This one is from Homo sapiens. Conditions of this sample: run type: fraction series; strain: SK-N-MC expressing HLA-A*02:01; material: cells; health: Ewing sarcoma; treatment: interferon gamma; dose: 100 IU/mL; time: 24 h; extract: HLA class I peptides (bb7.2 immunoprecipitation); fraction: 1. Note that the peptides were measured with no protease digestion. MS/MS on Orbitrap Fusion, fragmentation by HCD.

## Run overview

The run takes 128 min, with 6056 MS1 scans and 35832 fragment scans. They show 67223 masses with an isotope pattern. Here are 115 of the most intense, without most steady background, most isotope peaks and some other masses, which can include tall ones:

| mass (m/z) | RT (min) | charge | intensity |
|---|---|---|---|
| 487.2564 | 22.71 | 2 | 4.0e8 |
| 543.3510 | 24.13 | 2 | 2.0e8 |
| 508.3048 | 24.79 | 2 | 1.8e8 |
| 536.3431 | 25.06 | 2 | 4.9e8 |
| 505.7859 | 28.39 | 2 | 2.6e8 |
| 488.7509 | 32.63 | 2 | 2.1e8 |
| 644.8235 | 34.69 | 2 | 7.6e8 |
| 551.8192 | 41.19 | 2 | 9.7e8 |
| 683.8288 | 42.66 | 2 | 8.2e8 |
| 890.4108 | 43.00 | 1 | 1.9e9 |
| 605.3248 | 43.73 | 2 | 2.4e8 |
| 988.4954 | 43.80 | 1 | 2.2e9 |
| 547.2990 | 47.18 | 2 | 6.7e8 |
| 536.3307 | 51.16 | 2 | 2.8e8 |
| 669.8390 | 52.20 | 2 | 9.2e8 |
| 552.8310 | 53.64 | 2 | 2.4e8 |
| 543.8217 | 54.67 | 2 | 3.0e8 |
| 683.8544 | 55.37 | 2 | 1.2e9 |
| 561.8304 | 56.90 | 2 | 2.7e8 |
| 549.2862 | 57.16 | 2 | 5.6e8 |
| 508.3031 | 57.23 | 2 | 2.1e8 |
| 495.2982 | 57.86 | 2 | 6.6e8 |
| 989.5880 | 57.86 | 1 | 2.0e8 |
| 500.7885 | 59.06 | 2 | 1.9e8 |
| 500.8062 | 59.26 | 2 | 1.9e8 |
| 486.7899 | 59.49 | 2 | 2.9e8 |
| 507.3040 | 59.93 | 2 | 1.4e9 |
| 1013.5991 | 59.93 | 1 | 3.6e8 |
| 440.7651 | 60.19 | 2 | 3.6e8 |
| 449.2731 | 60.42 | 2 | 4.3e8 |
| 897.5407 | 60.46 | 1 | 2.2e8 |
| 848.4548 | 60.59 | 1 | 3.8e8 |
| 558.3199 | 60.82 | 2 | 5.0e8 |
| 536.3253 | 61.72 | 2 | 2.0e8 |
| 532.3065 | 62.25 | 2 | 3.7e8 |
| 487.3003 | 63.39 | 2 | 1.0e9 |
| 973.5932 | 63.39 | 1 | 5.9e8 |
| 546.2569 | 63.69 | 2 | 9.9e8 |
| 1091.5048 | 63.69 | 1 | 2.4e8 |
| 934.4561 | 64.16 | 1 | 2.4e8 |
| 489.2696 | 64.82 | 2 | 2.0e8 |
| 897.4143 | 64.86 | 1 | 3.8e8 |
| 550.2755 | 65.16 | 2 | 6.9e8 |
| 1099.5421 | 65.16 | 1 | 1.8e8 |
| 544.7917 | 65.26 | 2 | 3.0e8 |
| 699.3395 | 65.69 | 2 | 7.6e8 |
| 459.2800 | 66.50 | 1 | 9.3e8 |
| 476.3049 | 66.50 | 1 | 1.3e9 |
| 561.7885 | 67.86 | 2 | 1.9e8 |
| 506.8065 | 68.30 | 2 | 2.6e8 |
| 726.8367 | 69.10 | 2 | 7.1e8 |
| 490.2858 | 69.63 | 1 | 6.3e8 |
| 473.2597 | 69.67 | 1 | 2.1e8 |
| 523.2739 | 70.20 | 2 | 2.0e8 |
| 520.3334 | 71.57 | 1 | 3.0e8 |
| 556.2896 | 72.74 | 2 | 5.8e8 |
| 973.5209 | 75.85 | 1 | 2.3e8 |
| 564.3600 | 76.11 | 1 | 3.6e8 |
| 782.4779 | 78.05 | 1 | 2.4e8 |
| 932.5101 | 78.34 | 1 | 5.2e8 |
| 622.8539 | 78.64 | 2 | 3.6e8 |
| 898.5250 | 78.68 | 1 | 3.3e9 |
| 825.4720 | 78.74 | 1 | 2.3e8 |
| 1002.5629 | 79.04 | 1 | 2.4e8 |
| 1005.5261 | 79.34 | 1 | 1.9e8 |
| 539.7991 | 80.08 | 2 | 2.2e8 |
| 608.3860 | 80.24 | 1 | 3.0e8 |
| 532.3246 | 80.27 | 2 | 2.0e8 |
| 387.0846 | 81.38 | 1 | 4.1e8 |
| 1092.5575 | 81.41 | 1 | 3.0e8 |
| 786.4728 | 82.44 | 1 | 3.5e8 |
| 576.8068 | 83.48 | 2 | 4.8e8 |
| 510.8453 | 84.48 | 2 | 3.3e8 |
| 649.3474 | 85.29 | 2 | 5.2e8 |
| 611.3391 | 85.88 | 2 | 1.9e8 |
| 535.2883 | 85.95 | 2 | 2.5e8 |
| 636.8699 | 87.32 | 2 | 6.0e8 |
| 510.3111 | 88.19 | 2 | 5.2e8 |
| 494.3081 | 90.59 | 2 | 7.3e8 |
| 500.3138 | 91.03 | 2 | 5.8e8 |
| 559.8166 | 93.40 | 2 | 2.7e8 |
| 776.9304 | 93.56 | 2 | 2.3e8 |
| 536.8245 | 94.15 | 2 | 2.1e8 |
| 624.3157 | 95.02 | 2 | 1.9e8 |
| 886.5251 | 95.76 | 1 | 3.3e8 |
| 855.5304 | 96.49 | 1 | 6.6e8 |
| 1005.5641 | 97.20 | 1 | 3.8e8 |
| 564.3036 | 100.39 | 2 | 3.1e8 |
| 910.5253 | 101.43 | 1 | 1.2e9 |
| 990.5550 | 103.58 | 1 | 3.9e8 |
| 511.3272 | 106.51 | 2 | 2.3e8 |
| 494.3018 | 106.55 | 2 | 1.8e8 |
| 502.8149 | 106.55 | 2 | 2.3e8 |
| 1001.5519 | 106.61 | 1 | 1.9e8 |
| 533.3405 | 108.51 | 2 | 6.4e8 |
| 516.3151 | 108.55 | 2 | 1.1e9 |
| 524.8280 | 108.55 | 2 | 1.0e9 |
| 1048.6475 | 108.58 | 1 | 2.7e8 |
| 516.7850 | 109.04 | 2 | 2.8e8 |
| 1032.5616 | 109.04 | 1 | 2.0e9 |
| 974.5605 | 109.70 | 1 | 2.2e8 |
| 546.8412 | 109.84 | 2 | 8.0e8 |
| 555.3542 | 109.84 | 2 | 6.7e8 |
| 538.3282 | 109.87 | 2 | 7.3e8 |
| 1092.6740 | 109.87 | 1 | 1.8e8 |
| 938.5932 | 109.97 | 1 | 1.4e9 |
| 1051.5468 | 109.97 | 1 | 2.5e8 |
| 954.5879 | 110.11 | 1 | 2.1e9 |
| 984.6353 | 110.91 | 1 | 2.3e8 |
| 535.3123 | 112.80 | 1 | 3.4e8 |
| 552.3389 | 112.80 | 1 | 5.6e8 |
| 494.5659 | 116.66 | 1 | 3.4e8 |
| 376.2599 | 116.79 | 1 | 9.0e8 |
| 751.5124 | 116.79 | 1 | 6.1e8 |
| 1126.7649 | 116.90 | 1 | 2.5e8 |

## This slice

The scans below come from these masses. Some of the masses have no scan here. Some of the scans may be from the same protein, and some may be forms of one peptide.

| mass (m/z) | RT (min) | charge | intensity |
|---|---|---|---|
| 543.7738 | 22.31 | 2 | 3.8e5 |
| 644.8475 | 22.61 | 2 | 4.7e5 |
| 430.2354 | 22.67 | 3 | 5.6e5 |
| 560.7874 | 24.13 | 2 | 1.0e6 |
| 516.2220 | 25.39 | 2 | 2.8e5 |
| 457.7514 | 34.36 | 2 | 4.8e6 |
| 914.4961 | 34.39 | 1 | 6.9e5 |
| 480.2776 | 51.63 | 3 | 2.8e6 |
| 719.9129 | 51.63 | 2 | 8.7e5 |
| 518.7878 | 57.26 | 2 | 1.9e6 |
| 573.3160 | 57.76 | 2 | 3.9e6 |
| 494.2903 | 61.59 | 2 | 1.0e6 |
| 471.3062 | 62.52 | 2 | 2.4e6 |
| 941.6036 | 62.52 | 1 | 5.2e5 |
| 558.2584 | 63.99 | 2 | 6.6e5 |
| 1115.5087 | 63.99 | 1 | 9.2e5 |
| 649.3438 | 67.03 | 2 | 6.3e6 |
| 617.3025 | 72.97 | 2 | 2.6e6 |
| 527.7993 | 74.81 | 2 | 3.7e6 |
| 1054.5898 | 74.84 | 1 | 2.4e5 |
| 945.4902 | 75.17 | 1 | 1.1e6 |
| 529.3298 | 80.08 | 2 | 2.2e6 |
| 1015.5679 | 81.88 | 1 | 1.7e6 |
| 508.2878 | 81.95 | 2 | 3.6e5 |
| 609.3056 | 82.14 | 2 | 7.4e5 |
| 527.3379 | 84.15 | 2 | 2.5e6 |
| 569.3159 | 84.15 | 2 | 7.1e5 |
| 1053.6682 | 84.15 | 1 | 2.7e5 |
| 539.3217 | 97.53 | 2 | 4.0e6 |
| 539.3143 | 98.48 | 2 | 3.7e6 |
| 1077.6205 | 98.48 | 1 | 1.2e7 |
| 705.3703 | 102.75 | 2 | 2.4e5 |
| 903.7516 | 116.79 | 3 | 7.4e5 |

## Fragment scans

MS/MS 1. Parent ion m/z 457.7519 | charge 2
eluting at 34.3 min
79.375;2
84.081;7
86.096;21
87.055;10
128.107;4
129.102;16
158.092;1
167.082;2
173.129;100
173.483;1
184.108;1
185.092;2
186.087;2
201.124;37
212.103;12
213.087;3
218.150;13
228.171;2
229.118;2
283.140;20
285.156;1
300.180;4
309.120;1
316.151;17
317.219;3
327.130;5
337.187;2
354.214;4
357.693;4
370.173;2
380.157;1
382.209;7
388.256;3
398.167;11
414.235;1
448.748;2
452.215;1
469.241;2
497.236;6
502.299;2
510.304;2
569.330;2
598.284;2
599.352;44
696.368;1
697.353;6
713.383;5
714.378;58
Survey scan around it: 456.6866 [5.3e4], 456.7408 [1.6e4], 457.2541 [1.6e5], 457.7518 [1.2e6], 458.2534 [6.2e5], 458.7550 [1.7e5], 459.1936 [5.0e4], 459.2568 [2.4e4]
Assignments: y2 +KA = 218.150, y3 +V = 317.219, y4 +A = 388.256, y5 +N = 502.299, y6 +P = 599.352, y6^2 = 300.180, y7 +D = 714.378, y7^2 = 357.693, y8^2 +L = 414.235, b2 +SL = 201.124, b3 +D = 316.151, b6 +PNA = 598.284, b7 +V = 697.353, y7-H2O = 696.368, a2 = 173.129, precursor-H2O^2 = 448.748, internal NA-CO = 158.092, internal PN-CO = 184.108, internal DP-CO = 185.092, internal NA = 186.087, internal PN = 212.103, internal DP = 213.087, internal VK = 228.171, internal LD = 229.118, internal PNA = 283.140, internal NAV = 285.156, internal DPN = 327.130, internal PNAV = 382.209, internal DPNA = 398.167, internal PNAVK = 510.304, K-NH3 immonium = 84.081, L/I immonium = 86.096, N immonium = 87.055
Shortlist:
  SLDPNAVKA [very strong]
From: Sister chromatid cohesion protein PDS5 homolog A (PDS5A, Q29RF7)

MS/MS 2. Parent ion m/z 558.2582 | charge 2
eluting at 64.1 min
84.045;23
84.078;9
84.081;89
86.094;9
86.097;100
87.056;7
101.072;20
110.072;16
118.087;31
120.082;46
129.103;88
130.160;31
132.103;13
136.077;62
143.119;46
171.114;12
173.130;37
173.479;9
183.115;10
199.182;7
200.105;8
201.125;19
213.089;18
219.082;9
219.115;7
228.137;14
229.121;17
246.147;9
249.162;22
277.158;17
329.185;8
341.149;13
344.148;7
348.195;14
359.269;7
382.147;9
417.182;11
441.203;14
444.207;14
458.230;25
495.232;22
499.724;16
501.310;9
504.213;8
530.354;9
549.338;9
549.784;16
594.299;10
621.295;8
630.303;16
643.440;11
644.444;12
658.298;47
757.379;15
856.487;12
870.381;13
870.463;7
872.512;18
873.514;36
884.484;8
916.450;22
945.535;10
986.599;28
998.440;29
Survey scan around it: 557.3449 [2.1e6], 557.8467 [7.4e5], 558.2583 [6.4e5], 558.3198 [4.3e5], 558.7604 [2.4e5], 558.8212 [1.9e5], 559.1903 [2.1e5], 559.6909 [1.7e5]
Assignments: y1 +V = 118.087, y2 +Q = 246.147, y4 +PD = 458.230, y5 +Y = 621.295, b2 +YL = 277.158, b3 +A = 348.195, b4 +M(ox) = 495.232, b5 +Y = 658.298, b7 +PD = 870.381, b8 +Q = 998.440, y2-H2O = 228.137, y2-NH3 = 229.121, y3-NH3 = 344.148, y4-NH3 = 441.203, b5-CH4SO = 594.299, a2 = 249.162, a5 = 630.303, internal PDQ = 341.149, internal AM(ox)Y = 382.147, internal YPDQ = 504.213, Q-NH3 immonium = 84.045, L/I immonium = 86.097, Q immonium = 101.072, Y immonium = 136.077
Shortlist:
  YLAM(ox)YPDQV [very strong]
From: F-box only protein 21 (FBXO21, O94952)

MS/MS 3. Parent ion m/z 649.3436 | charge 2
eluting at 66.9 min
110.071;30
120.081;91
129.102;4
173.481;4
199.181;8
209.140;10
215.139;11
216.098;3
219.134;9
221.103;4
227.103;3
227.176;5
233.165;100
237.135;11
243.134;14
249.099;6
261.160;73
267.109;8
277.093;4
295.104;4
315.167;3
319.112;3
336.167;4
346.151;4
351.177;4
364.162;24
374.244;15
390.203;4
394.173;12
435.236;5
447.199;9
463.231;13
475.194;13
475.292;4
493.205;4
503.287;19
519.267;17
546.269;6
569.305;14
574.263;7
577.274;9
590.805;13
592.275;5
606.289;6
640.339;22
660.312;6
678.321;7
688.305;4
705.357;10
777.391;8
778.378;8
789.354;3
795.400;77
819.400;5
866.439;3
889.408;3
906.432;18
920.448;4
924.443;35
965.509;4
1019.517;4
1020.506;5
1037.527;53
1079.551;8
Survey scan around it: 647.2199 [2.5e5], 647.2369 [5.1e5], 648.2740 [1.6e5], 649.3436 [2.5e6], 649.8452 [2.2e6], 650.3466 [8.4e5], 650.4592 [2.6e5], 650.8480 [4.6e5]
Assignments: y2 +TV = 219.134, y5 +HVN = 569.305, y7 +PE = 795.400, y8 +E = 924.443, y9 +I = 1037.527, y9^2 = 519.267, b2 +FL = 261.160, b3 +I = 374.244, b4 +E = 503.287, b7 +PEH = 866.439, b8 +V = 965.509, b9 +N = 1079.551, b10^2 +T = 590.805, y3-H2O = 315.167, y7-H2O = 777.391, y7-NH3 = 778.378, y8-H2O = 906.432, y9-H2O = 1019.517, y9-NH3 = 1020.506, a2 = 233.165, a4 = 475.292, precursor-H2O^2 = 640.339, internal LI-CO = 199.181, internal HV-CO = 209.140, internal IE-CO = 215.139, internal NT = 216.098, internal EP = 227.103, internal LI = 227.176, internal HV = 237.135, internal IE = 243.134, internal EH-H2O = 249.099, internal EH = 267.109, internal PEH-H2O = 346.151, internal HVN = 351.177, internal PEH = 364.162, internal PEHV = 463.231, internal EPEH = 493.205, internal PEHVN = 577.274, internal PEHVNT = 678.321, H immonium = 110.071, F immonium = 120.081
Shortlist:
  FLIEPEHVNTV [very strong]
From: Deubiquitinating protein VCPIP1 (VCPIP1, Q96JH7)

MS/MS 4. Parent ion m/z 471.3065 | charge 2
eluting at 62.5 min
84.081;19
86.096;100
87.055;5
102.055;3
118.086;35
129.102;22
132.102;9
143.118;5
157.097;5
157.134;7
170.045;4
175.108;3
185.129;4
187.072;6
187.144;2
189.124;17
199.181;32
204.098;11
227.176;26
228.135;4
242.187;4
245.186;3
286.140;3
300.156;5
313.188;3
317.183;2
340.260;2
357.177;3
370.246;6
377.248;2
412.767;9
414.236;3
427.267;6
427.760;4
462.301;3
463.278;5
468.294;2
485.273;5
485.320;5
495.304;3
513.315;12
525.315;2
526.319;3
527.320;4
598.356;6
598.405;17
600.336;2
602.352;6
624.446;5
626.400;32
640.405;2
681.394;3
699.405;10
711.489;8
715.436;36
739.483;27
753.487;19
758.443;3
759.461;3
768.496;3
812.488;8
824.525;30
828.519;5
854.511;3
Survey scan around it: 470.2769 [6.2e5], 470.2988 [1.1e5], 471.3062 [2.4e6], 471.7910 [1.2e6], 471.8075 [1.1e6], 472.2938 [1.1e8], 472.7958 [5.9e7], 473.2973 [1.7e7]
Assignments: y1 +V = 118.086, y2 +A = 189.124, y6 = 602.352, y7 +L = 715.436, y8 +L = 828.519, b2 +LL = 227.176, b3 +L = 340.260, b6 +KGV = 624.446, b7 +E = 753.487, b7^2 = 377.248, b8 +A = 824.525, b8^2 = 412.767, y3-H2O = 300.156, a2 = 199.181, precursor-H2O^2 = 462.301, internal GV-CO = 129.102, internal GV = 157.097, internal LK = 242.187, internal GVE = 286.140, internal GVEA = 357.177, internal KGVE = 414.236, K-NH3 immonium = 84.081, L/I immonium = 86.096, E immonium = 102.055
Shortlist:
  LLLKGVEAV [very strong]
From: Probable ATP-dependent RNA helicase DDX41 (DDX41, Q9UJV9)

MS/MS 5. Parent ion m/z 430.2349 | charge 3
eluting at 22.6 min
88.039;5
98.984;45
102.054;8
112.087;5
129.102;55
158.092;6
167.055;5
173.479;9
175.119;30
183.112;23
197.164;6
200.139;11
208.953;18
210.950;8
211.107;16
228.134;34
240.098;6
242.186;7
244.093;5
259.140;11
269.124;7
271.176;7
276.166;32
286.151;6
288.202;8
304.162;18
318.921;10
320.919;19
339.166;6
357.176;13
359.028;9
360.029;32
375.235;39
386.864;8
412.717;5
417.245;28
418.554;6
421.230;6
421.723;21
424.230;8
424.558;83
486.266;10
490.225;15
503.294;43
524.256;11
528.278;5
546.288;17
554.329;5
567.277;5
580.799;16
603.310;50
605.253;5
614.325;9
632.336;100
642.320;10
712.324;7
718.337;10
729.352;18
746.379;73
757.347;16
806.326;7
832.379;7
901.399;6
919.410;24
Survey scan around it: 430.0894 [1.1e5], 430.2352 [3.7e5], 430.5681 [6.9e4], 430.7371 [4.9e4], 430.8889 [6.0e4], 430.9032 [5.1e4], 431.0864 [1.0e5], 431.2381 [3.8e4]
Assignments: y2 +RL = 288.202, y3 +E = 417.245, y4 +E = 546.288, y5 +G = 603.310, y6 +D = 718.337, y7 +N = 832.379, y8 +S = 919.410, y9^2 +K = 524.256, y10^2 +L = 580.799, b2 +KL = 242.186, y2-NH3 = 271.176, y4-H2O = 528.278, y8-H2O = 901.399, b5-NH3 = 554.329, precursor-H2O^3 = 424.230, precursor-NH3^3 = 424.558, D immonium = 88.039, E immonium = 102.054, R-NH3 immonium = 112.087
Shortlist:
  KLKSNDGEERL [very strong]
From: Sister chromatid cohesion protein PDS5 homolog A (PDS5A, Q29RF7)

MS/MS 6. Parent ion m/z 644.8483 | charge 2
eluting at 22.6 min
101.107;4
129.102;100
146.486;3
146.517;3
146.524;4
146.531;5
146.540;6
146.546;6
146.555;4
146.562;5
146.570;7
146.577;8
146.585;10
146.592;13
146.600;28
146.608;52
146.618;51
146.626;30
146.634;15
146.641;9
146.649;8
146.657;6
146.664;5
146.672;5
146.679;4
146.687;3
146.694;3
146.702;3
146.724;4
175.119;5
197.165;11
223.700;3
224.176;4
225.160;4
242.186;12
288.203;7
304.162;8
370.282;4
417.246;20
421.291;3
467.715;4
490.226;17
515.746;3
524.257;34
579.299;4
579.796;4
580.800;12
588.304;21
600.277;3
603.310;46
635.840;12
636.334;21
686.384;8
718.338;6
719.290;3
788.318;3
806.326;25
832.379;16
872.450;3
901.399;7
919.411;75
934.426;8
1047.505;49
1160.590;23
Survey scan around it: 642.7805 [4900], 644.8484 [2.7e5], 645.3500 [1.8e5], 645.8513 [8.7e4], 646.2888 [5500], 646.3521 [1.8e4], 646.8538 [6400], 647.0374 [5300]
Same neutral mass as scan 5, at another charge and at about the same time. The peaks in common include scan 5's y2, y3, y5, y6, y7, y8, y9^2 and y10^2.
Assignments: y2 +RL = 288.203, y3 +E = 417.246, y5 +GE = 603.310, y6 +D = 718.338, y7 +N = 832.379, y8 +S = 919.411, y9 +K = 1047.505, y9^2 = 524.257, y10 +L = 1160.590, y10^2 = 580.800, b2 +KL = 242.186, b3 +K = 370.282, b6 +SND = 686.384, b8 +GE = 872.450, b10^2 +ER = 579.299, y8-H2O = 901.399, y9-NH3^2 = 515.746, b2-H2O = 224.176, b2-NH3 = 225.160, a1 = 101.107, precursor-H2O^2 = 635.840, precursor-NH3^2 = 636.334, b10^2 13C = 579.796
Shortlist:
  KLKSNDGEERL [very strong]
From: Sister chromatid cohesion protein PDS5 homolog A (PDS5A, Q29RF7)

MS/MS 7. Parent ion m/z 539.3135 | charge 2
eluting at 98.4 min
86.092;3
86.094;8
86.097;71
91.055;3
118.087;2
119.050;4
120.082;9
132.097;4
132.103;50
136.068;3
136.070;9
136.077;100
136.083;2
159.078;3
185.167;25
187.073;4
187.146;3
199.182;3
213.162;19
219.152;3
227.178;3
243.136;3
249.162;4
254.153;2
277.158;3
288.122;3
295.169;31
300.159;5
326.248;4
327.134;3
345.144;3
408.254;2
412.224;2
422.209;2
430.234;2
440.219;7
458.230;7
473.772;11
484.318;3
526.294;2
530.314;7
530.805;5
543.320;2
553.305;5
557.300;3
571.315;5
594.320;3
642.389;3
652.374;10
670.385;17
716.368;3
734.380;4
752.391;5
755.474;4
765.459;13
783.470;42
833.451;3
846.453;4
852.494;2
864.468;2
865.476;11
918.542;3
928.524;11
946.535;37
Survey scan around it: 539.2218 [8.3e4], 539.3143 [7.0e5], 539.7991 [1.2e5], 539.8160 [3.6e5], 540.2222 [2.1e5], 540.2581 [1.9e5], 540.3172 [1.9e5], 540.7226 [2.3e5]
Assignments: y1 +L = 132.103, y2 +Y = 295.169, y3 +L = 408.254, y5 +GE = 594.320, y7 +GT = 752.391, y8 +L = 865.476, b2 +VI = 213.162, b3 +L = 326.248, b5 +GT = 484.318, b7 +GE = 670.385, b8 +L = 783.470, b9 +Y = 946.535, y2-H2O = 277.158, y7-H2O = 734.380, b7-H2O = 652.374, b8-H2O = 765.459, b9-H2O = 928.524, a2 = 185.167, a7 = 642.389, a8 = 755.474, a9 = 918.542, precursor-H2O^2 = 530.314, precursor-NH3^2 = 530.805, internal GT = 159.078, internal GE = 187.073, internal IL-CO = 199.182, internal IL = 227.178, internal EL = 243.136, internal TGE = 288.122, internal GEL = 300.159, internal GTGE = 345.144, L/I immonium = 86.097, Y immonium = 136.077
Shortlist:
  VILGTGELYL [very strong]
From: 116 kDa U5 small nuclear ribonucleoprotein component (EFTUD2, Q15029)

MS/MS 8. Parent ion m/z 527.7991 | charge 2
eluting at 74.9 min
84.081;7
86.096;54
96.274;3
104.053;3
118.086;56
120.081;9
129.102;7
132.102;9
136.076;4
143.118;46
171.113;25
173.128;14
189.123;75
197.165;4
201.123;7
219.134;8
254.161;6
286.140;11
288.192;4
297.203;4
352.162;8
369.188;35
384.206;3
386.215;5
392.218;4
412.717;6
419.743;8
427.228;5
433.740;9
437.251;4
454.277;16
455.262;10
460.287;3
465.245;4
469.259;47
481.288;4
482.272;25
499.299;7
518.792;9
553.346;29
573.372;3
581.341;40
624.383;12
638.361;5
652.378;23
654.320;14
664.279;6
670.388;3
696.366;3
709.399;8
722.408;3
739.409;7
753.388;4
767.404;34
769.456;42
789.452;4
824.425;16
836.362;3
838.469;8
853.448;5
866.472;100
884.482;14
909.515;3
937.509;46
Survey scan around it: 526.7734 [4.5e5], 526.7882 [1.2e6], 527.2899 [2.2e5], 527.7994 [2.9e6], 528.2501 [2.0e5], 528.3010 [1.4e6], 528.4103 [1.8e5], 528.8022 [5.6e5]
Assignments: y1 +V = 118.086, y2 +A = 189.123, y3 +V = 288.192, y7 = 769.456, y8 +D = 884.482, b2 +GL = 171.113, b3 +D = 286.140, b6 +PRD = 654.320, b7 +I = 767.404, b7^2 = 384.206, b8 +V = 866.472, b8^2 = 433.740, b9 +A = 937.509, b9^2 = 469.259, a2 = 143.118, a7 = 739.409, a9 = 909.515, precursor-H2O^2 = 518.792, internal PR = 254.161, internal DPR = 369.188, internal LDPR = 482.272, internal PRDIV = 581.341, internal PRDIVA = 652.378, L/I immonium = 86.096
Shortlist:
  GLDPRDIVAV [very strong]
From: Centrosomal protein of 120 kDa (CEP120, Q8N960)

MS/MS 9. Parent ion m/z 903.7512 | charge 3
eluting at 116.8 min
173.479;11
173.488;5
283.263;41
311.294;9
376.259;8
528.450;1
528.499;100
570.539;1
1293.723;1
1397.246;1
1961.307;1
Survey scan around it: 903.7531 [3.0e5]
Assignments: -
Shortlist: unassigned

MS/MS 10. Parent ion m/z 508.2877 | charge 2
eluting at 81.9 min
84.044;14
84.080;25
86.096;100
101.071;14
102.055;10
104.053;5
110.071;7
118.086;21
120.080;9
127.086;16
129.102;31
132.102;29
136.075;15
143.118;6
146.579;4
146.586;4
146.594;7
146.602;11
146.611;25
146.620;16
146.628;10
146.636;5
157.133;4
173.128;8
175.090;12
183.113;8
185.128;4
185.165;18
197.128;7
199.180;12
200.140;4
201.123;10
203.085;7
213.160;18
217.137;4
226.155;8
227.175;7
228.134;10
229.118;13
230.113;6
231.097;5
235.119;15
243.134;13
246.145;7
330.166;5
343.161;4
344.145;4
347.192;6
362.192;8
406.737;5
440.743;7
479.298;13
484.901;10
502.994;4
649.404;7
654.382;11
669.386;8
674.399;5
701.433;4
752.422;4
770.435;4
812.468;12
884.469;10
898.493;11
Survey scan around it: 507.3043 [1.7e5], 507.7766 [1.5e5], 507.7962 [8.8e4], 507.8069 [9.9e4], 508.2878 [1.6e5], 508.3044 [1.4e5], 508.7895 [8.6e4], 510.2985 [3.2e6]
Assignments: y1 +V = 118.086, y2 +Q = 246.145, y3 +T = 347.192, b2 +VL = 213.160, b6 = 669.386, b7 +T = 770.435, b8 +Q = 898.493, y2-H2O = 228.134, y2-NH3 = 229.118, y3-NH3 = 330.166, b7-H2O = 752.422, a2 = 185.165, internal VED = 344.145, E-H2O immonium = 84.044, L/I immonium = 86.096, Q immonium = 101.071, E immonium = 102.055
Shortlist:
  VLVEDLTQV [very strong]
From: Zinc finger and SCAN domain-containing protein 22 (ZSCAN22, P10073)

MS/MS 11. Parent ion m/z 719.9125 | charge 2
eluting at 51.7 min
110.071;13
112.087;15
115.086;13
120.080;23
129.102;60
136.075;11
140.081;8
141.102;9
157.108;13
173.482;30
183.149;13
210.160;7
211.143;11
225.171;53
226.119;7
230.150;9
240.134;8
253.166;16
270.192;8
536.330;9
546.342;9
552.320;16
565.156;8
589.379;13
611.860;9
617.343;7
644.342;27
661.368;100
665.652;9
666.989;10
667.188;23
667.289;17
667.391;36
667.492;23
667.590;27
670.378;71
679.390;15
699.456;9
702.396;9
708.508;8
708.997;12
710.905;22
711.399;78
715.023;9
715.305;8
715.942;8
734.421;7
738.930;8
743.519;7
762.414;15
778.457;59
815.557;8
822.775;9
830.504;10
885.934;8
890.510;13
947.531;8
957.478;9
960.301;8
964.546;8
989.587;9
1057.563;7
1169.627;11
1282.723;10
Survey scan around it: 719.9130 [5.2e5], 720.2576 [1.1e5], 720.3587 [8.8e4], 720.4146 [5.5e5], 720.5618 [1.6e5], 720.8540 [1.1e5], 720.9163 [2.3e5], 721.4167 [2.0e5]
Assignments: y7 = 778.457, y10 +IYD = 1169.627, y11 +L = 1282.723, b2 +RL = 270.192, b4 +IY = 546.342, b5 +D = 661.368, b6 +T = 762.414, b7 +K = 890.510, b8 +G = 947.531, b9^2 +R = 552.320, b2-NH3 = 253.166, b5-NH3 = 644.342, b10-NH3^2 = 617.343, a6 = 734.421, precursor-H2O^2 = 710.905, precursor-NH3^2 = 711.399, R-NH3 immonium = 112.087, F immonium = 120.080, Y immonium = 136.075
Shortlist:
  RLIYDTKGRFAV [very strong]
From: Small ribosomal subunit protein eS4, X isoform (RPS4X, P62701)

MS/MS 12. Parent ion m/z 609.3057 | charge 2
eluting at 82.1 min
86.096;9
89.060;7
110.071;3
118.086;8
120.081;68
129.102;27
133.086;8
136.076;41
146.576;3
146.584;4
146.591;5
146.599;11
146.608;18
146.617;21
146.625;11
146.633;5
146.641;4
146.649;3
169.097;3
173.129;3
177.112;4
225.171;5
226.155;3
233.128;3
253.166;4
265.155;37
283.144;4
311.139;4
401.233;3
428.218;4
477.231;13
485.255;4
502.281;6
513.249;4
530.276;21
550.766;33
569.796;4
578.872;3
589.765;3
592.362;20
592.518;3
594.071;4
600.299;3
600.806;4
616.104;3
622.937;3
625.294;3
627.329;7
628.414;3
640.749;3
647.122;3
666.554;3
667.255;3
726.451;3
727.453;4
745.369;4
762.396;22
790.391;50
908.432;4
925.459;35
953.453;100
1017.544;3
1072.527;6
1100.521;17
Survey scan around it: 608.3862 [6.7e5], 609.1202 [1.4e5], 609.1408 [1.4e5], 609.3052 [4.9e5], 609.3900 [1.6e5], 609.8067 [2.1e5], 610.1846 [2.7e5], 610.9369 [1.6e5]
Assignments: y1 +V = 118.086, y2 +F = 265.155, y3 +Y = 428.218, b3 +RLM = 401.233, b4 +E = 530.276, b5 +P = 627.329, b6 +Y = 790.391, b7 +Y = 953.453, b7^2 = 477.231, b8 +F = 1100.521, b8^2 = 550.766, b2-NH3 = 253.166, b4-NH3 = 513.249, a4 = 502.281, a6 = 762.396, a7 = 925.459, a8 = 1072.527, precursor-H2O^2 = 600.299, internal YF-CO = 283.144, internal YF = 311.139, L/I immonium = 86.096, F immonium = 120.081, Y immonium = 136.076, precursor-H2O^2 13C = 600.806
Shortlist:
  RLMEPYYFV [very strong]
From: 116 kDa U5 small nuclear ribonucleoprotein component (EFTUD2, Q15029)

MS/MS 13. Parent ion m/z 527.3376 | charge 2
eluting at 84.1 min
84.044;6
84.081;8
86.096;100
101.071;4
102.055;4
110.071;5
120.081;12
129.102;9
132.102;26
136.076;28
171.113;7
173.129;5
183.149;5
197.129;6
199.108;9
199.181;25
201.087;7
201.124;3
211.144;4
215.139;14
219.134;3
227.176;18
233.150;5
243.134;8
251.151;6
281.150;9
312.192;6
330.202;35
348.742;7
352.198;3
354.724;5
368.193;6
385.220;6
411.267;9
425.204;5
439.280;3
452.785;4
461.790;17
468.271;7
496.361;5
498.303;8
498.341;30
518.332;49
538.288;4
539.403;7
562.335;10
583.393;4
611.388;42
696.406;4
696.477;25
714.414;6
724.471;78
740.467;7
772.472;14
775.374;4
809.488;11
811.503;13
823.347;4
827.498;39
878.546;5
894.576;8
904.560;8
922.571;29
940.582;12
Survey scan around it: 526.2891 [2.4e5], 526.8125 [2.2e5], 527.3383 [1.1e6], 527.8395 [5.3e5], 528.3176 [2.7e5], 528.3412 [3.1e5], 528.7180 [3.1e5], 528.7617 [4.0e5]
Assignments: y1 +L = 132.102, y2 +T = 233.150, y3 +P = 330.202, y6 +RDL = 714.414, y7 +L = 827.498, y8 +L = 940.582, b2 +IL = 227.176, b4 +LR = 496.361, b5 +D = 611.388, b6 +L = 724.471, b7^2 +P = 411.267, b8 +T = 922.571, b8^2 = 461.790, y2-H2O = 215.139, y3-H2O = 312.192, y6-H2O = 696.406, y7-H2O = 809.488, b8-H2O = 904.560, b8-H2O^2 = 452.785, a2 = 199.181, a5 = 583.393, a6 = 696.477, a8 = 894.576, precursor-H2O^2 = 518.332, internal PT-CO = 171.113, internal LP-CO = 183.149, internal PT = 199.108, internal LP = 211.144, internal LRD = 385.220, internal LLRD = 498.303, L/I immonium = 86.096
Shortlist:
  ILLRDLPTL [very strong]
From: Membrane protein FAM174B (FAM174B, Q3ZCQ3)

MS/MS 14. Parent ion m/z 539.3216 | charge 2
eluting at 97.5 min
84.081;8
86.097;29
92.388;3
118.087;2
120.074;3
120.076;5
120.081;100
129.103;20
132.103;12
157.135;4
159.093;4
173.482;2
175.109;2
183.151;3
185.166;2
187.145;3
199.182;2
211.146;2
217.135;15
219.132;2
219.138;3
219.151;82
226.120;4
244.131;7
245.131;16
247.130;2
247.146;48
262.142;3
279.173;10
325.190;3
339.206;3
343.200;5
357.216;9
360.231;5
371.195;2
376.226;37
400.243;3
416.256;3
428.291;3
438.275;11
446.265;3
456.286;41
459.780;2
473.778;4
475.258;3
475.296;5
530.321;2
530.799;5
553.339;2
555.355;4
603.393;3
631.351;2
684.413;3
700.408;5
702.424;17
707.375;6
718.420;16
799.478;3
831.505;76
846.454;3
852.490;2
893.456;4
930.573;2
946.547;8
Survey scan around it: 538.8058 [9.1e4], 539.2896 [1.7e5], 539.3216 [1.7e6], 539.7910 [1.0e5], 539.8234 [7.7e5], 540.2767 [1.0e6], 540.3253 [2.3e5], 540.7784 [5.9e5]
Assignments: y1 +L = 132.103, y2 +F = 279.173, y3 +P = 376.226, y4 +V = 475.296, y5 +K = 603.393, y6 +D = 718.420, y7 +L = 831.505, y7^2 = 416.256, y8 +V = 930.573, b2 +FV = 247.146, b3 +L = 360.231, b4 +D = 475.258, b6 +KV = 702.424, b7 +P = 799.478, b7^2 = 400.243, b8 +F = 946.547, b8^2 = 473.778, y6-H2O = 700.408, b6-H2O = 684.413, b6-NH3^2 = 343.200, a2 = 219.151, precursor-H2O^2 = 530.321, internal PF-CO = 217.135, internal DK = 244.131, internal PF = 245.131, internal LDK = 357.216, internal VLDK = 456.286, K-NH3 immonium = 84.081, L/I immonium = 86.097, F immonium = 120.081
Shortlist:
  FVLDKVPFL [very strong]
From: Anillin (ANLN, Q9NQW6)

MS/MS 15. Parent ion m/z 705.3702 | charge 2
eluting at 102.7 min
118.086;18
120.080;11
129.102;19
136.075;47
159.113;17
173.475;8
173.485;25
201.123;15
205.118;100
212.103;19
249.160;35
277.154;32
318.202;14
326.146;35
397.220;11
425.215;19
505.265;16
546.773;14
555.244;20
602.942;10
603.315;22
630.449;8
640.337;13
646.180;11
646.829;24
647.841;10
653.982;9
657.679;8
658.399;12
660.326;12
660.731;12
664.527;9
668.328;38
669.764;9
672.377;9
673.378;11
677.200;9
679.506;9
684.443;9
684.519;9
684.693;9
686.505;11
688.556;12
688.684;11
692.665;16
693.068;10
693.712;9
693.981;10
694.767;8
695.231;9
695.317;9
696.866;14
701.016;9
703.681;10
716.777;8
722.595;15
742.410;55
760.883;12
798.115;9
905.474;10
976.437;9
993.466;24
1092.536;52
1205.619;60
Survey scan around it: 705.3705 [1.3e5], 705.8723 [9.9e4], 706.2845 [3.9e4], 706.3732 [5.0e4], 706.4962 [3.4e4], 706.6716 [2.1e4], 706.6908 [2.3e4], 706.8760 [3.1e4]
Assignments: y1 +V = 118.086, y2 +S = 205.118, y3 +L = 318.202, y7 = 742.410, y8 +Y = 905.474, b2 +YL = 277.154, b4 +LD = 505.265, b5 +Y = 668.328, b8 +PNN = 993.466, b9 +V = 1092.536, b10 +L = 1205.619, b8-NH3 = 976.437, a2 = 249.160, a5 = 640.337, internal LS = 201.123, internal PN = 212.103, internal PNN = 326.146, internal PNNV = 425.215, Y immonium = 136.075
Shortlist:
  YLLDYPNNVLSV [very strong]
From: Ankyrin repeat and KH domain-containing protein 1 (ANKHD1, Q8IWZ3)

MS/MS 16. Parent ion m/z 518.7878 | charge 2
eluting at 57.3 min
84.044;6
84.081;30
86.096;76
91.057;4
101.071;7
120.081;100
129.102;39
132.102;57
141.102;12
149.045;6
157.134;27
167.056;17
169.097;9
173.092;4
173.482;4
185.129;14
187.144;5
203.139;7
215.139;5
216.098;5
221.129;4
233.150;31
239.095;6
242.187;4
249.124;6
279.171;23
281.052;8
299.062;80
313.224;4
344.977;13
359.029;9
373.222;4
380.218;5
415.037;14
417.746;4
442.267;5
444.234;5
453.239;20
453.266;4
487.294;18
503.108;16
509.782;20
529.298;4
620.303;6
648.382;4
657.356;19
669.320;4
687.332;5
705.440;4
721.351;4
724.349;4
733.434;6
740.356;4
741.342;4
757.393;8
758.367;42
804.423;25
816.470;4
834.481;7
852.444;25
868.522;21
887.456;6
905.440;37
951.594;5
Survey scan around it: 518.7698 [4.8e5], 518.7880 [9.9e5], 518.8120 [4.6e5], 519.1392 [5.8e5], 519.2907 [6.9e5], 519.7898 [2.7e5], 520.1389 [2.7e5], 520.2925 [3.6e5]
Assignments: y1 +L = 132.102, y2 +T = 233.150, y3 +F = 380.218, y6 +ESQ = 724.349, y7 +K = 852.444, b2 +AL = 185.129, b3 +K = 313.224, b4 +E = 442.267, b5 +S = 529.298, b6 +Q = 657.356, b7 +F = 804.423, b8^2 +T = 453.239, y2-H2O = 215.139, b8-H2O = 887.456, b8-H2O^2 = 444.234, a2 = 157.134, precursor-H2O^2 = 509.782, internal SQ = 216.098, internal FT-CO = 221.129, internal LK = 242.187, internal FT = 249.124, E-H2O immonium = 84.044, K-NH3 immonium = 84.081, L/I immonium = 86.096, Q immonium = 101.071, F immonium = 120.081
Shortlist:
  ALKESQFTL [very strong]
From: General transcription factor IIH subunit 3 (GTF2H3, Q13889)

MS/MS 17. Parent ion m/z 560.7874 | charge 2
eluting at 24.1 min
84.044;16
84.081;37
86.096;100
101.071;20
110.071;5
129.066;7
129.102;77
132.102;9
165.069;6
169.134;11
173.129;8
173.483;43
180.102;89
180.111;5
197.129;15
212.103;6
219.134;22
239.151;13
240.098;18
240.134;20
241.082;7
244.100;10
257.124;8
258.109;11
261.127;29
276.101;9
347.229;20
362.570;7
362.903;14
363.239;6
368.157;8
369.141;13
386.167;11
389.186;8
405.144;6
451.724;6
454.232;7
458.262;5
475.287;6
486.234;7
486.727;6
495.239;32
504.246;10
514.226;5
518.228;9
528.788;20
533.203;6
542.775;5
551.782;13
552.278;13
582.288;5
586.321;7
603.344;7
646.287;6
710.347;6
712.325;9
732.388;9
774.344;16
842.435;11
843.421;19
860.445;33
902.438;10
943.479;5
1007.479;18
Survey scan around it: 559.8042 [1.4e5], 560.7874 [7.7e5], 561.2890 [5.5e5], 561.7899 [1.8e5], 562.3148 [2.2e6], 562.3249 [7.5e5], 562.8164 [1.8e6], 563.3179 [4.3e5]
Assignments: y1 +L = 132.102, y2 +S = 219.134, y3 +K = 347.229, y4 +Q = 475.287, y5 +Q = 603.344, y6 +E = 732.388, y7 +Q = 860.445, y8 +M(ox) = 1007.479, y8^2 = 504.246, b2 +IM(ox) = 261.127, b3 +Q = 389.186, b4 +E = 518.228, b5 +Q = 646.287, b6 +Q = 774.344, b7 +K = 902.438, b7^2 = 451.724, b8^2 +S = 495.239, y4-NH3 = 458.262, y5-NH3 = 586.321, y7-H2O = 842.435, y7-NH3 = 843.421, y8-CH4SO = 943.479, b2-CH4SO = 197.129, b4-CH4SO = 454.232, b5-CH4SO = 582.288, b6-CH4SO = 710.347, b8-H2O^2 = 486.234, b8-NH3^2 = 486.727, precursor-CH4SO^2 = 528.788, precursor-H2O^2 = 551.782, precursor-NH3^2 = 552.278, internal QE-H2O = 240.098, internal QQ = 257.124, internal QE = 258.109, internal M(ox)Q = 276.101, internal QEQ-H2O = 368.157, internal QEQ = 386.167, internal M(ox)QE = 405.144, internal QEQQ = 514.226, internal M(ox)QEQ = 533.203, E-H2O immonium = 84.044, K-NH3 immonium = 84.081, L/I immonium = 86.096, Q immonium = 101.071
Shortlist:
  IM(ox)QEQQKSL [very strong]
From: SCY1-like protein 2 (SCYL2, Q6P3W7)

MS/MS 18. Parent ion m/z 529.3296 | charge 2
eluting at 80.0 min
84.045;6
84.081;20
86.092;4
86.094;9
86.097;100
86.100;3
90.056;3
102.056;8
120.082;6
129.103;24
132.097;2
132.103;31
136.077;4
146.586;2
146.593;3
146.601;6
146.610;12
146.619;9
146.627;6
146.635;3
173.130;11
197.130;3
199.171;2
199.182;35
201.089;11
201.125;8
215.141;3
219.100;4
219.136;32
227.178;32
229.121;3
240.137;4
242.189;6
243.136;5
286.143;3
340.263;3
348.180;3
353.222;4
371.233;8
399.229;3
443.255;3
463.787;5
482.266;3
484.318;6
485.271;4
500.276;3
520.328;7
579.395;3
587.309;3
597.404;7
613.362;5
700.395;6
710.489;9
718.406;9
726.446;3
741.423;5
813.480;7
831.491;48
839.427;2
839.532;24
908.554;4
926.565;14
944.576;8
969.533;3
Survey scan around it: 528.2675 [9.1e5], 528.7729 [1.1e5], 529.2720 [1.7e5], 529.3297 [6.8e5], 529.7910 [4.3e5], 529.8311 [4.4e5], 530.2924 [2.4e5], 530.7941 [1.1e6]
Assignments: y1 +L = 132.103, y2 +S = 219.136, y3 +E = 348.180, y6 +KEI = 718.406, y7 +L = 831.491, y8 +L = 944.576, b2 +IL = 227.178, b3 +L = 340.263, b5 +KE = 597.404, b6 +I = 710.489, b7 +E = 839.532, b8 +S = 926.565, b8^2 = 463.787, y2-H2O = 201.125, y4-H2O = 443.255, y6-H2O = 700.395, y7-H2O = 813.480, b5-H2O = 579.395, b8-H2O = 908.554, a2 = 199.182, precursor-H2O^2 = 520.328, internal EI-CO = 215.141, internal LK = 242.189, internal EI = 243.136, internal LKE-H2O = 353.222, internal LKE = 371.233, internal LLKE = 484.318, internal KEIE = 500.276, E-H2O immonium = 84.045, K-NH3 immonium = 84.081, L/I immonium = 86.097, E immonium = 102.056
Shortlist:
  ILLKEIESL [very strong]
From: Centrosomal protein of 290 kDa (CEP290, O15078)

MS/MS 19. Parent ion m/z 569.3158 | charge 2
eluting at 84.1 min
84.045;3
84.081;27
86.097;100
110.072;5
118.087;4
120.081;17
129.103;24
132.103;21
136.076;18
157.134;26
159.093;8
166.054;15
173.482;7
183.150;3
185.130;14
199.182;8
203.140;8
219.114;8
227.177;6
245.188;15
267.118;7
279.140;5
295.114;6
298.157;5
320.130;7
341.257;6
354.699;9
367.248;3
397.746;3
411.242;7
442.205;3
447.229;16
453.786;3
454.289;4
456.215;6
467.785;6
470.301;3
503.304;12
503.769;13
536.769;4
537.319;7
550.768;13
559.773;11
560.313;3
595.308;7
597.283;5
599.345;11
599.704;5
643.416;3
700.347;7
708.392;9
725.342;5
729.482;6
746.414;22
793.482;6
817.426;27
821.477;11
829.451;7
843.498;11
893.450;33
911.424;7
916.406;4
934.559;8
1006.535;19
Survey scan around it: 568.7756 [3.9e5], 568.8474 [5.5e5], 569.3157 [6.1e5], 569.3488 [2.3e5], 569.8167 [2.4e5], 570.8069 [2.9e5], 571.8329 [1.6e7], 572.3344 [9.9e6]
Assignments: y1 +L = 132.103, y2 +L = 245.188, b3 +KLV = 341.257, b4 +E = 470.301, b5 +E = 599.345, b6 +F = 746.414, b7 +M(ox) = 893.450, b7^2 = 447.229, b8 +L = 1006.535, b8^2 = 503.769, y2-H2O = 227.177, b7-CH4SO = 829.451, precursor-CH4SO^2 = 537.319, precursor-H2O^2 = 560.313, E-H2O immonium = 84.045, K-NH3 immonium = 84.081, L/I immonium = 86.097, F immonium = 120.081
Shortlist:
  KLVEEFM(ox)LL [very strong]
From: DIS3-like exonuclease 2 (DIS3L2, Q8IYB7)

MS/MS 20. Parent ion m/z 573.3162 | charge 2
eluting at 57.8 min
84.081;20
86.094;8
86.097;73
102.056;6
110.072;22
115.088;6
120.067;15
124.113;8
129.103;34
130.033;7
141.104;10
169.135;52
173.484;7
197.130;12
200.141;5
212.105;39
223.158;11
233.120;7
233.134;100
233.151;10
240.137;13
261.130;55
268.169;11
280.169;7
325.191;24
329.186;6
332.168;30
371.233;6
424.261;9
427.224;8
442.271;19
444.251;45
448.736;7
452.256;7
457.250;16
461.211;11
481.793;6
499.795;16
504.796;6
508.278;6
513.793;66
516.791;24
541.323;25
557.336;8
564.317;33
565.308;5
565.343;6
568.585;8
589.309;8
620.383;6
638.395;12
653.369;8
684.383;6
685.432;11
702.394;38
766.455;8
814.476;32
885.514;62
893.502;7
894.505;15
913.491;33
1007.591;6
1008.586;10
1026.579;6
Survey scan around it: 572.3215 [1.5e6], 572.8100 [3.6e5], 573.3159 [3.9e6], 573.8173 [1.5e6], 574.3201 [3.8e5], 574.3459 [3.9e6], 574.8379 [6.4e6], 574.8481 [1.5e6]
Assignments: y1 +T = 120.067, y2 +L = 233.151, y4 +PN = 444.251, y5 +L = 557.336, y6 +K = 685.432, y7 +E = 814.476, y8 +A = 885.514, b2 +M(ox)L = 261.130, b3 +A = 332.168, b4 +E = 461.211, b5 +K = 589.309, b6 +L = 702.394, b8 +PN = 913.491, b8^2 = 457.250, b9 +L = 1026.579, b9^2 = 513.793, y1-H2O = 102.056, y3-H2O = 329.186, y4-NH3 = 427.224, b2-CH4SO = 197.130, b3-CH4SO = 268.169, b6-CH4SO = 638.395, b6-H2O = 684.383, b8-NH3^2 = 448.736, a2 = 233.134, precursor-CH4SO^2 = 541.323, precursor-H2O^2 = 564.317, internal PN = 212.105, internal LPN = 325.191, internal EKL = 371.233, internal LAEK = 442.271, K-NH3 immonium = 84.081, L/I immonium = 86.097
Shortlist:
  M(ox)LAEKLPNLT [very strong]
From: Acidic leucine-rich nuclear phosphoprotein 32 family member B (ANP32B, Q92688)

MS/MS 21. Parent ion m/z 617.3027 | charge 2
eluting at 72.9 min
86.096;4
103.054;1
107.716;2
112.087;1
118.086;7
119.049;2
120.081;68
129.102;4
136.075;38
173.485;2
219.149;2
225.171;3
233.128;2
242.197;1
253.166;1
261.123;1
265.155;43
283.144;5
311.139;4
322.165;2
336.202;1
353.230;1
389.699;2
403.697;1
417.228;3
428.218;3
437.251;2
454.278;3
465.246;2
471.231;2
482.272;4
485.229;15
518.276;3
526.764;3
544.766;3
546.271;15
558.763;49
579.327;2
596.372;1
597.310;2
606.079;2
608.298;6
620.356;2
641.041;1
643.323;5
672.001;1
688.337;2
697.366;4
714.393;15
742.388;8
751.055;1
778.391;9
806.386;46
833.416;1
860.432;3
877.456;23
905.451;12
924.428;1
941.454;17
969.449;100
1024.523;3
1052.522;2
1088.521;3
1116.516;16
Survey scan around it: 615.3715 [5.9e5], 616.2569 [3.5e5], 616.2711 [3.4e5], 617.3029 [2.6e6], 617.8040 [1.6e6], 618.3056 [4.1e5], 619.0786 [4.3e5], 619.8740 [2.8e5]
Against scan 12, the neutral mass is about 15.99 Da heavier. The peaks in common include scan 12's y1, y2 and y3. Moved by the same mass: that scan's b3 to 417.228, b4 to 546.271, b5 to 643.323, b6 to 806.386, b7 to 969.449.
Assignments: y1 +V = 118.086, y2 +F = 265.155, y3 +Y = 428.218, y5 +PY = 688.337, b3 +RLM(ox) = 417.228, b4 +E = 546.271, b5 +P = 643.323, b5^2 = 322.165, b6 +Y = 806.386, b6^2 = 403.697, b7 +Y = 969.449, b7^2 = 485.229, b8 +F = 1116.516, b8^2 = 558.763, b2-NH3 = 253.166, b3-CH4SO = 353.230, b4-CH4SO = 482.272, b5-CH4SO = 579.327, b6-CH4SO = 742.388, b7-CH4SO = 905.451, b8-CH4SO = 1052.522, a2 = 242.197, a4 = 518.276, a6 = 778.391, a7 = 941.454, a8 = 1088.521, precursor-H2O^2 = 608.298, internal PY-CO = 233.128, internal PY = 261.123, internal YF-CO = 283.144, internal YF = 311.139, L/I immonium = 86.096, R-NH3 immonium = 112.087, F immonium = 120.081, Y immonium = 136.075
Shortlist:
  RLM(ox)EPYYFV [very strong]
From: 116 kDa U5 small nuclear ribonucleoprotein component (EFTUD2, Q15029)

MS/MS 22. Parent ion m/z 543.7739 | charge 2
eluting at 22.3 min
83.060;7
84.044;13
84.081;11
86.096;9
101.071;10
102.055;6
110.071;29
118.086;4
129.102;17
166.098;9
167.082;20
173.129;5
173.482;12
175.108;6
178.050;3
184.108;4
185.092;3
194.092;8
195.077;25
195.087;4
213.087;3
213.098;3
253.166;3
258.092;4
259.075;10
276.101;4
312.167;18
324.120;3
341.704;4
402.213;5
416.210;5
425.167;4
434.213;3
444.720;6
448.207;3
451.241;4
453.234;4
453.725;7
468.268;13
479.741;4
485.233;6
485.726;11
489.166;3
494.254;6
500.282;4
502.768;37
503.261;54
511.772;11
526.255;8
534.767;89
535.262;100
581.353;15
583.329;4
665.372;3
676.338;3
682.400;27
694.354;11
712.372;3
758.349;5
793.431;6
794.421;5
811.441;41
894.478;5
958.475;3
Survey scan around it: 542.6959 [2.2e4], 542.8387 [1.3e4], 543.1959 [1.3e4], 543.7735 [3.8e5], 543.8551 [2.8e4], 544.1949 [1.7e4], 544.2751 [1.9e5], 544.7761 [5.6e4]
Assignments: y1 +V = 118.086, y2 +G = 175.108, y3 +H = 312.167, y4 +R = 468.268, y5 +I = 581.353, y6 +T = 682.400, y6^2 = 341.704, y7 +E = 811.441, y8 +M(ox) = 958.475, y8^2 = 479.741, b2 +QM(ox) = 276.101, b8^2 = 485.233, y4-NH3 = 451.241, y6-NH3 = 665.372, y7-H2O = 793.431, y7-NH3 = 794.421, y8-CH4SO = 894.478, b2-H2O = 258.092, b2-NH3 = 259.075, b4-NH3 = 489.166, b6-NH3 = 758.349, b7-NH3^2 = 448.207, a1 = 101.071, precursor-CH4SO^2 = 511.772, precursor-H2O^2 = 534.767, precursor-NH3^2 = 535.262, internal HG = 195.087, internal ETIR = 500.282, E-H2O immonium = 84.044, L/I immonium = 86.096, E immonium = 102.055, H immonium = 110.071
Shortlist:
  QM(ox)ETIRHGV [very strong]
From: Probable ATP-dependent RNA helicase DDX41 (DDX41, Q9UJV9)

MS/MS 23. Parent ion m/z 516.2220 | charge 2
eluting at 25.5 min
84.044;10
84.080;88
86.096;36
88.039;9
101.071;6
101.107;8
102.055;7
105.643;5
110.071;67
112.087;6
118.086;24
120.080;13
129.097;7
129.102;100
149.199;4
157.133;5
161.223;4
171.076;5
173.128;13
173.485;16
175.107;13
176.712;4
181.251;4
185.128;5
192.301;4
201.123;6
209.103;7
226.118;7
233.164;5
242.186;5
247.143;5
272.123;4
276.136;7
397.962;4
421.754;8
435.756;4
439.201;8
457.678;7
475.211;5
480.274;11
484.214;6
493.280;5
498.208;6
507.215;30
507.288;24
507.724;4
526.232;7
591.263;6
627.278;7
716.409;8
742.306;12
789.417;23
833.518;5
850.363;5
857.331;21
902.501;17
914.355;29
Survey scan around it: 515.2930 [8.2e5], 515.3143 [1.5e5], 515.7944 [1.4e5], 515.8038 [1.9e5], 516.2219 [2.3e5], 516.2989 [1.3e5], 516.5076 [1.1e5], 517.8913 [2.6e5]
Assignments: y1 +V = 118.086, y2 +G = 175.107, b2 +KM(ox) = 276.136, b3 +Y = 439.201, b4 +S = 526.232, b5 +T = 627.278, b6 +D = 742.306, b7 +D = 857.331, b8 +G = 914.355, b8^2 = 457.678, y3-H2O = 272.123, a1 = 101.107, precursor-H2O^2 = 507.215, K-NH3 immonium = 84.080, D immonium = 88.039
Shortlist:
  KM(ox)YSTDDGV [very strong]
From: 116 kDa U5 small nuclear ribonucleoprotein component (EFTUD2, Q15029)

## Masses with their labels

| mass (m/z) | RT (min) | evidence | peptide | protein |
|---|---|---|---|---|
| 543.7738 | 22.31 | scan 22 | QM(ox)ETIRHGV | DDX41 |
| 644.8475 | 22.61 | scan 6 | KLKSNDGEERL | PDS5A |
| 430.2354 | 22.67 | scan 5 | KLKSNDGEERL | PDS5A |
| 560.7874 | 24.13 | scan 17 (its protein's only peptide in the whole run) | IM(ox)QEQQKSL | SCYL2 (rests on one peptide) |
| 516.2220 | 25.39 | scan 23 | KM(ox)YSTDDGV | EFTUD2 |
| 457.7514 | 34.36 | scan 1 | SLDPNAVKA | PDS5A |
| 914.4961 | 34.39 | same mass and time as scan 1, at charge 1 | SLDPNAVKA | PDS5A |
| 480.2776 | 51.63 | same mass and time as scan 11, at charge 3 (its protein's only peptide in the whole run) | RLIYDTKGRFAV | RPS4X (rests on one peptide) |
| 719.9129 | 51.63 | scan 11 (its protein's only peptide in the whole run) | RLIYDTKGRFAV | RPS4X (rests on one peptide) |
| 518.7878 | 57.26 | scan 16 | ALKESQFTL | GTF2H3 |
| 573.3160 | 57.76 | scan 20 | M(ox)LAEKLPNLT | ANP32B |
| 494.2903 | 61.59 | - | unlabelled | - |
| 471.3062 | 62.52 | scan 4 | LLLKGVEAV | DDX41 |
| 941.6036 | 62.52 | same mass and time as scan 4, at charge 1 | LLLKGVEAV | DDX41 |
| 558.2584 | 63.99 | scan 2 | YLAM(ox)YPDQV | FBXO21 |
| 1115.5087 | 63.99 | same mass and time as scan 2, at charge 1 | YLAM(ox)YPDQV | FBXO21 |
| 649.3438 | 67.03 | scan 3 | FLIEPEHVNTV | VCPIP1 |
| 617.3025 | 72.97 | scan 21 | RLM(ox)EPYYFV | EFTUD2 |
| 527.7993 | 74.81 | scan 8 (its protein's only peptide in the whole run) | GLDPRDIVAV | CEP120 (rests on one peptide) |
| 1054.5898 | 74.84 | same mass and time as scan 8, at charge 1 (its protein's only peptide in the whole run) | GLDPRDIVAV | CEP120 (rests on one peptide) |
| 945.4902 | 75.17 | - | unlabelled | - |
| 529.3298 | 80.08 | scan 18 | ILLKEIESL | CEP290 |
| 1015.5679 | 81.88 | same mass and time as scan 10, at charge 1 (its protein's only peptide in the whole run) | VLVEDLTQV | ZSCAN22 (rests on one peptide) |
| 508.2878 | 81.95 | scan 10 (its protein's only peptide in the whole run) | VLVEDLTQV | ZSCAN22 (rests on one peptide) |
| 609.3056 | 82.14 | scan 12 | RLMEPYYFV | EFTUD2 |
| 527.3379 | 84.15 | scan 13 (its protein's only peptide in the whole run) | ILLRDLPTL | FAM174B (rests on one peptide) |
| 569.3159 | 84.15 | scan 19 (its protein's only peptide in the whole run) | KLVEEFM(ox)LL | DIS3L2 (rests on one peptide) |
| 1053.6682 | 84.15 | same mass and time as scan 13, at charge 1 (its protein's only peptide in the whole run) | ILLRDLPTL | FAM174B (rests on one peptide) |
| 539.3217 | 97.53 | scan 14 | FVLDKVPFL | ANLN |
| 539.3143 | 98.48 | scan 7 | VILGTGELYL | EFTUD2 |
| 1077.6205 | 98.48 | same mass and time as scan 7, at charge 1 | VILGTGELYL | EFTUD2 |
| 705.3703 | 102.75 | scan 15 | YLLDYPNNVLSV | ANKHD1 |
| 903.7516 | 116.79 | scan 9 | unlabelled | - |

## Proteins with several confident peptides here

- Scans 1, 5 and 6: 2 peptides of Sister chromatid cohesion protein PDS5 homolog A (PDS5A, Q29RF7). These scans cover residues 290-300 and 493-501 of its 1337 residues.
- Scans 4 and 22: 2 peptides of Probable ATP-dependent RNA helicase DDX41 (DDX41, Q9UJV9). These scans cover residues 306-314 and 452-460 of its 622 residues.
- Scans 7, 12, 21 and 23: 3 peptides of 116 kDa U5 small nuclear ribonucleoprotein component (EFTUD2, Q15029). These scans cover residues 480-488, 628-637 and 826-834 of its 972 residues.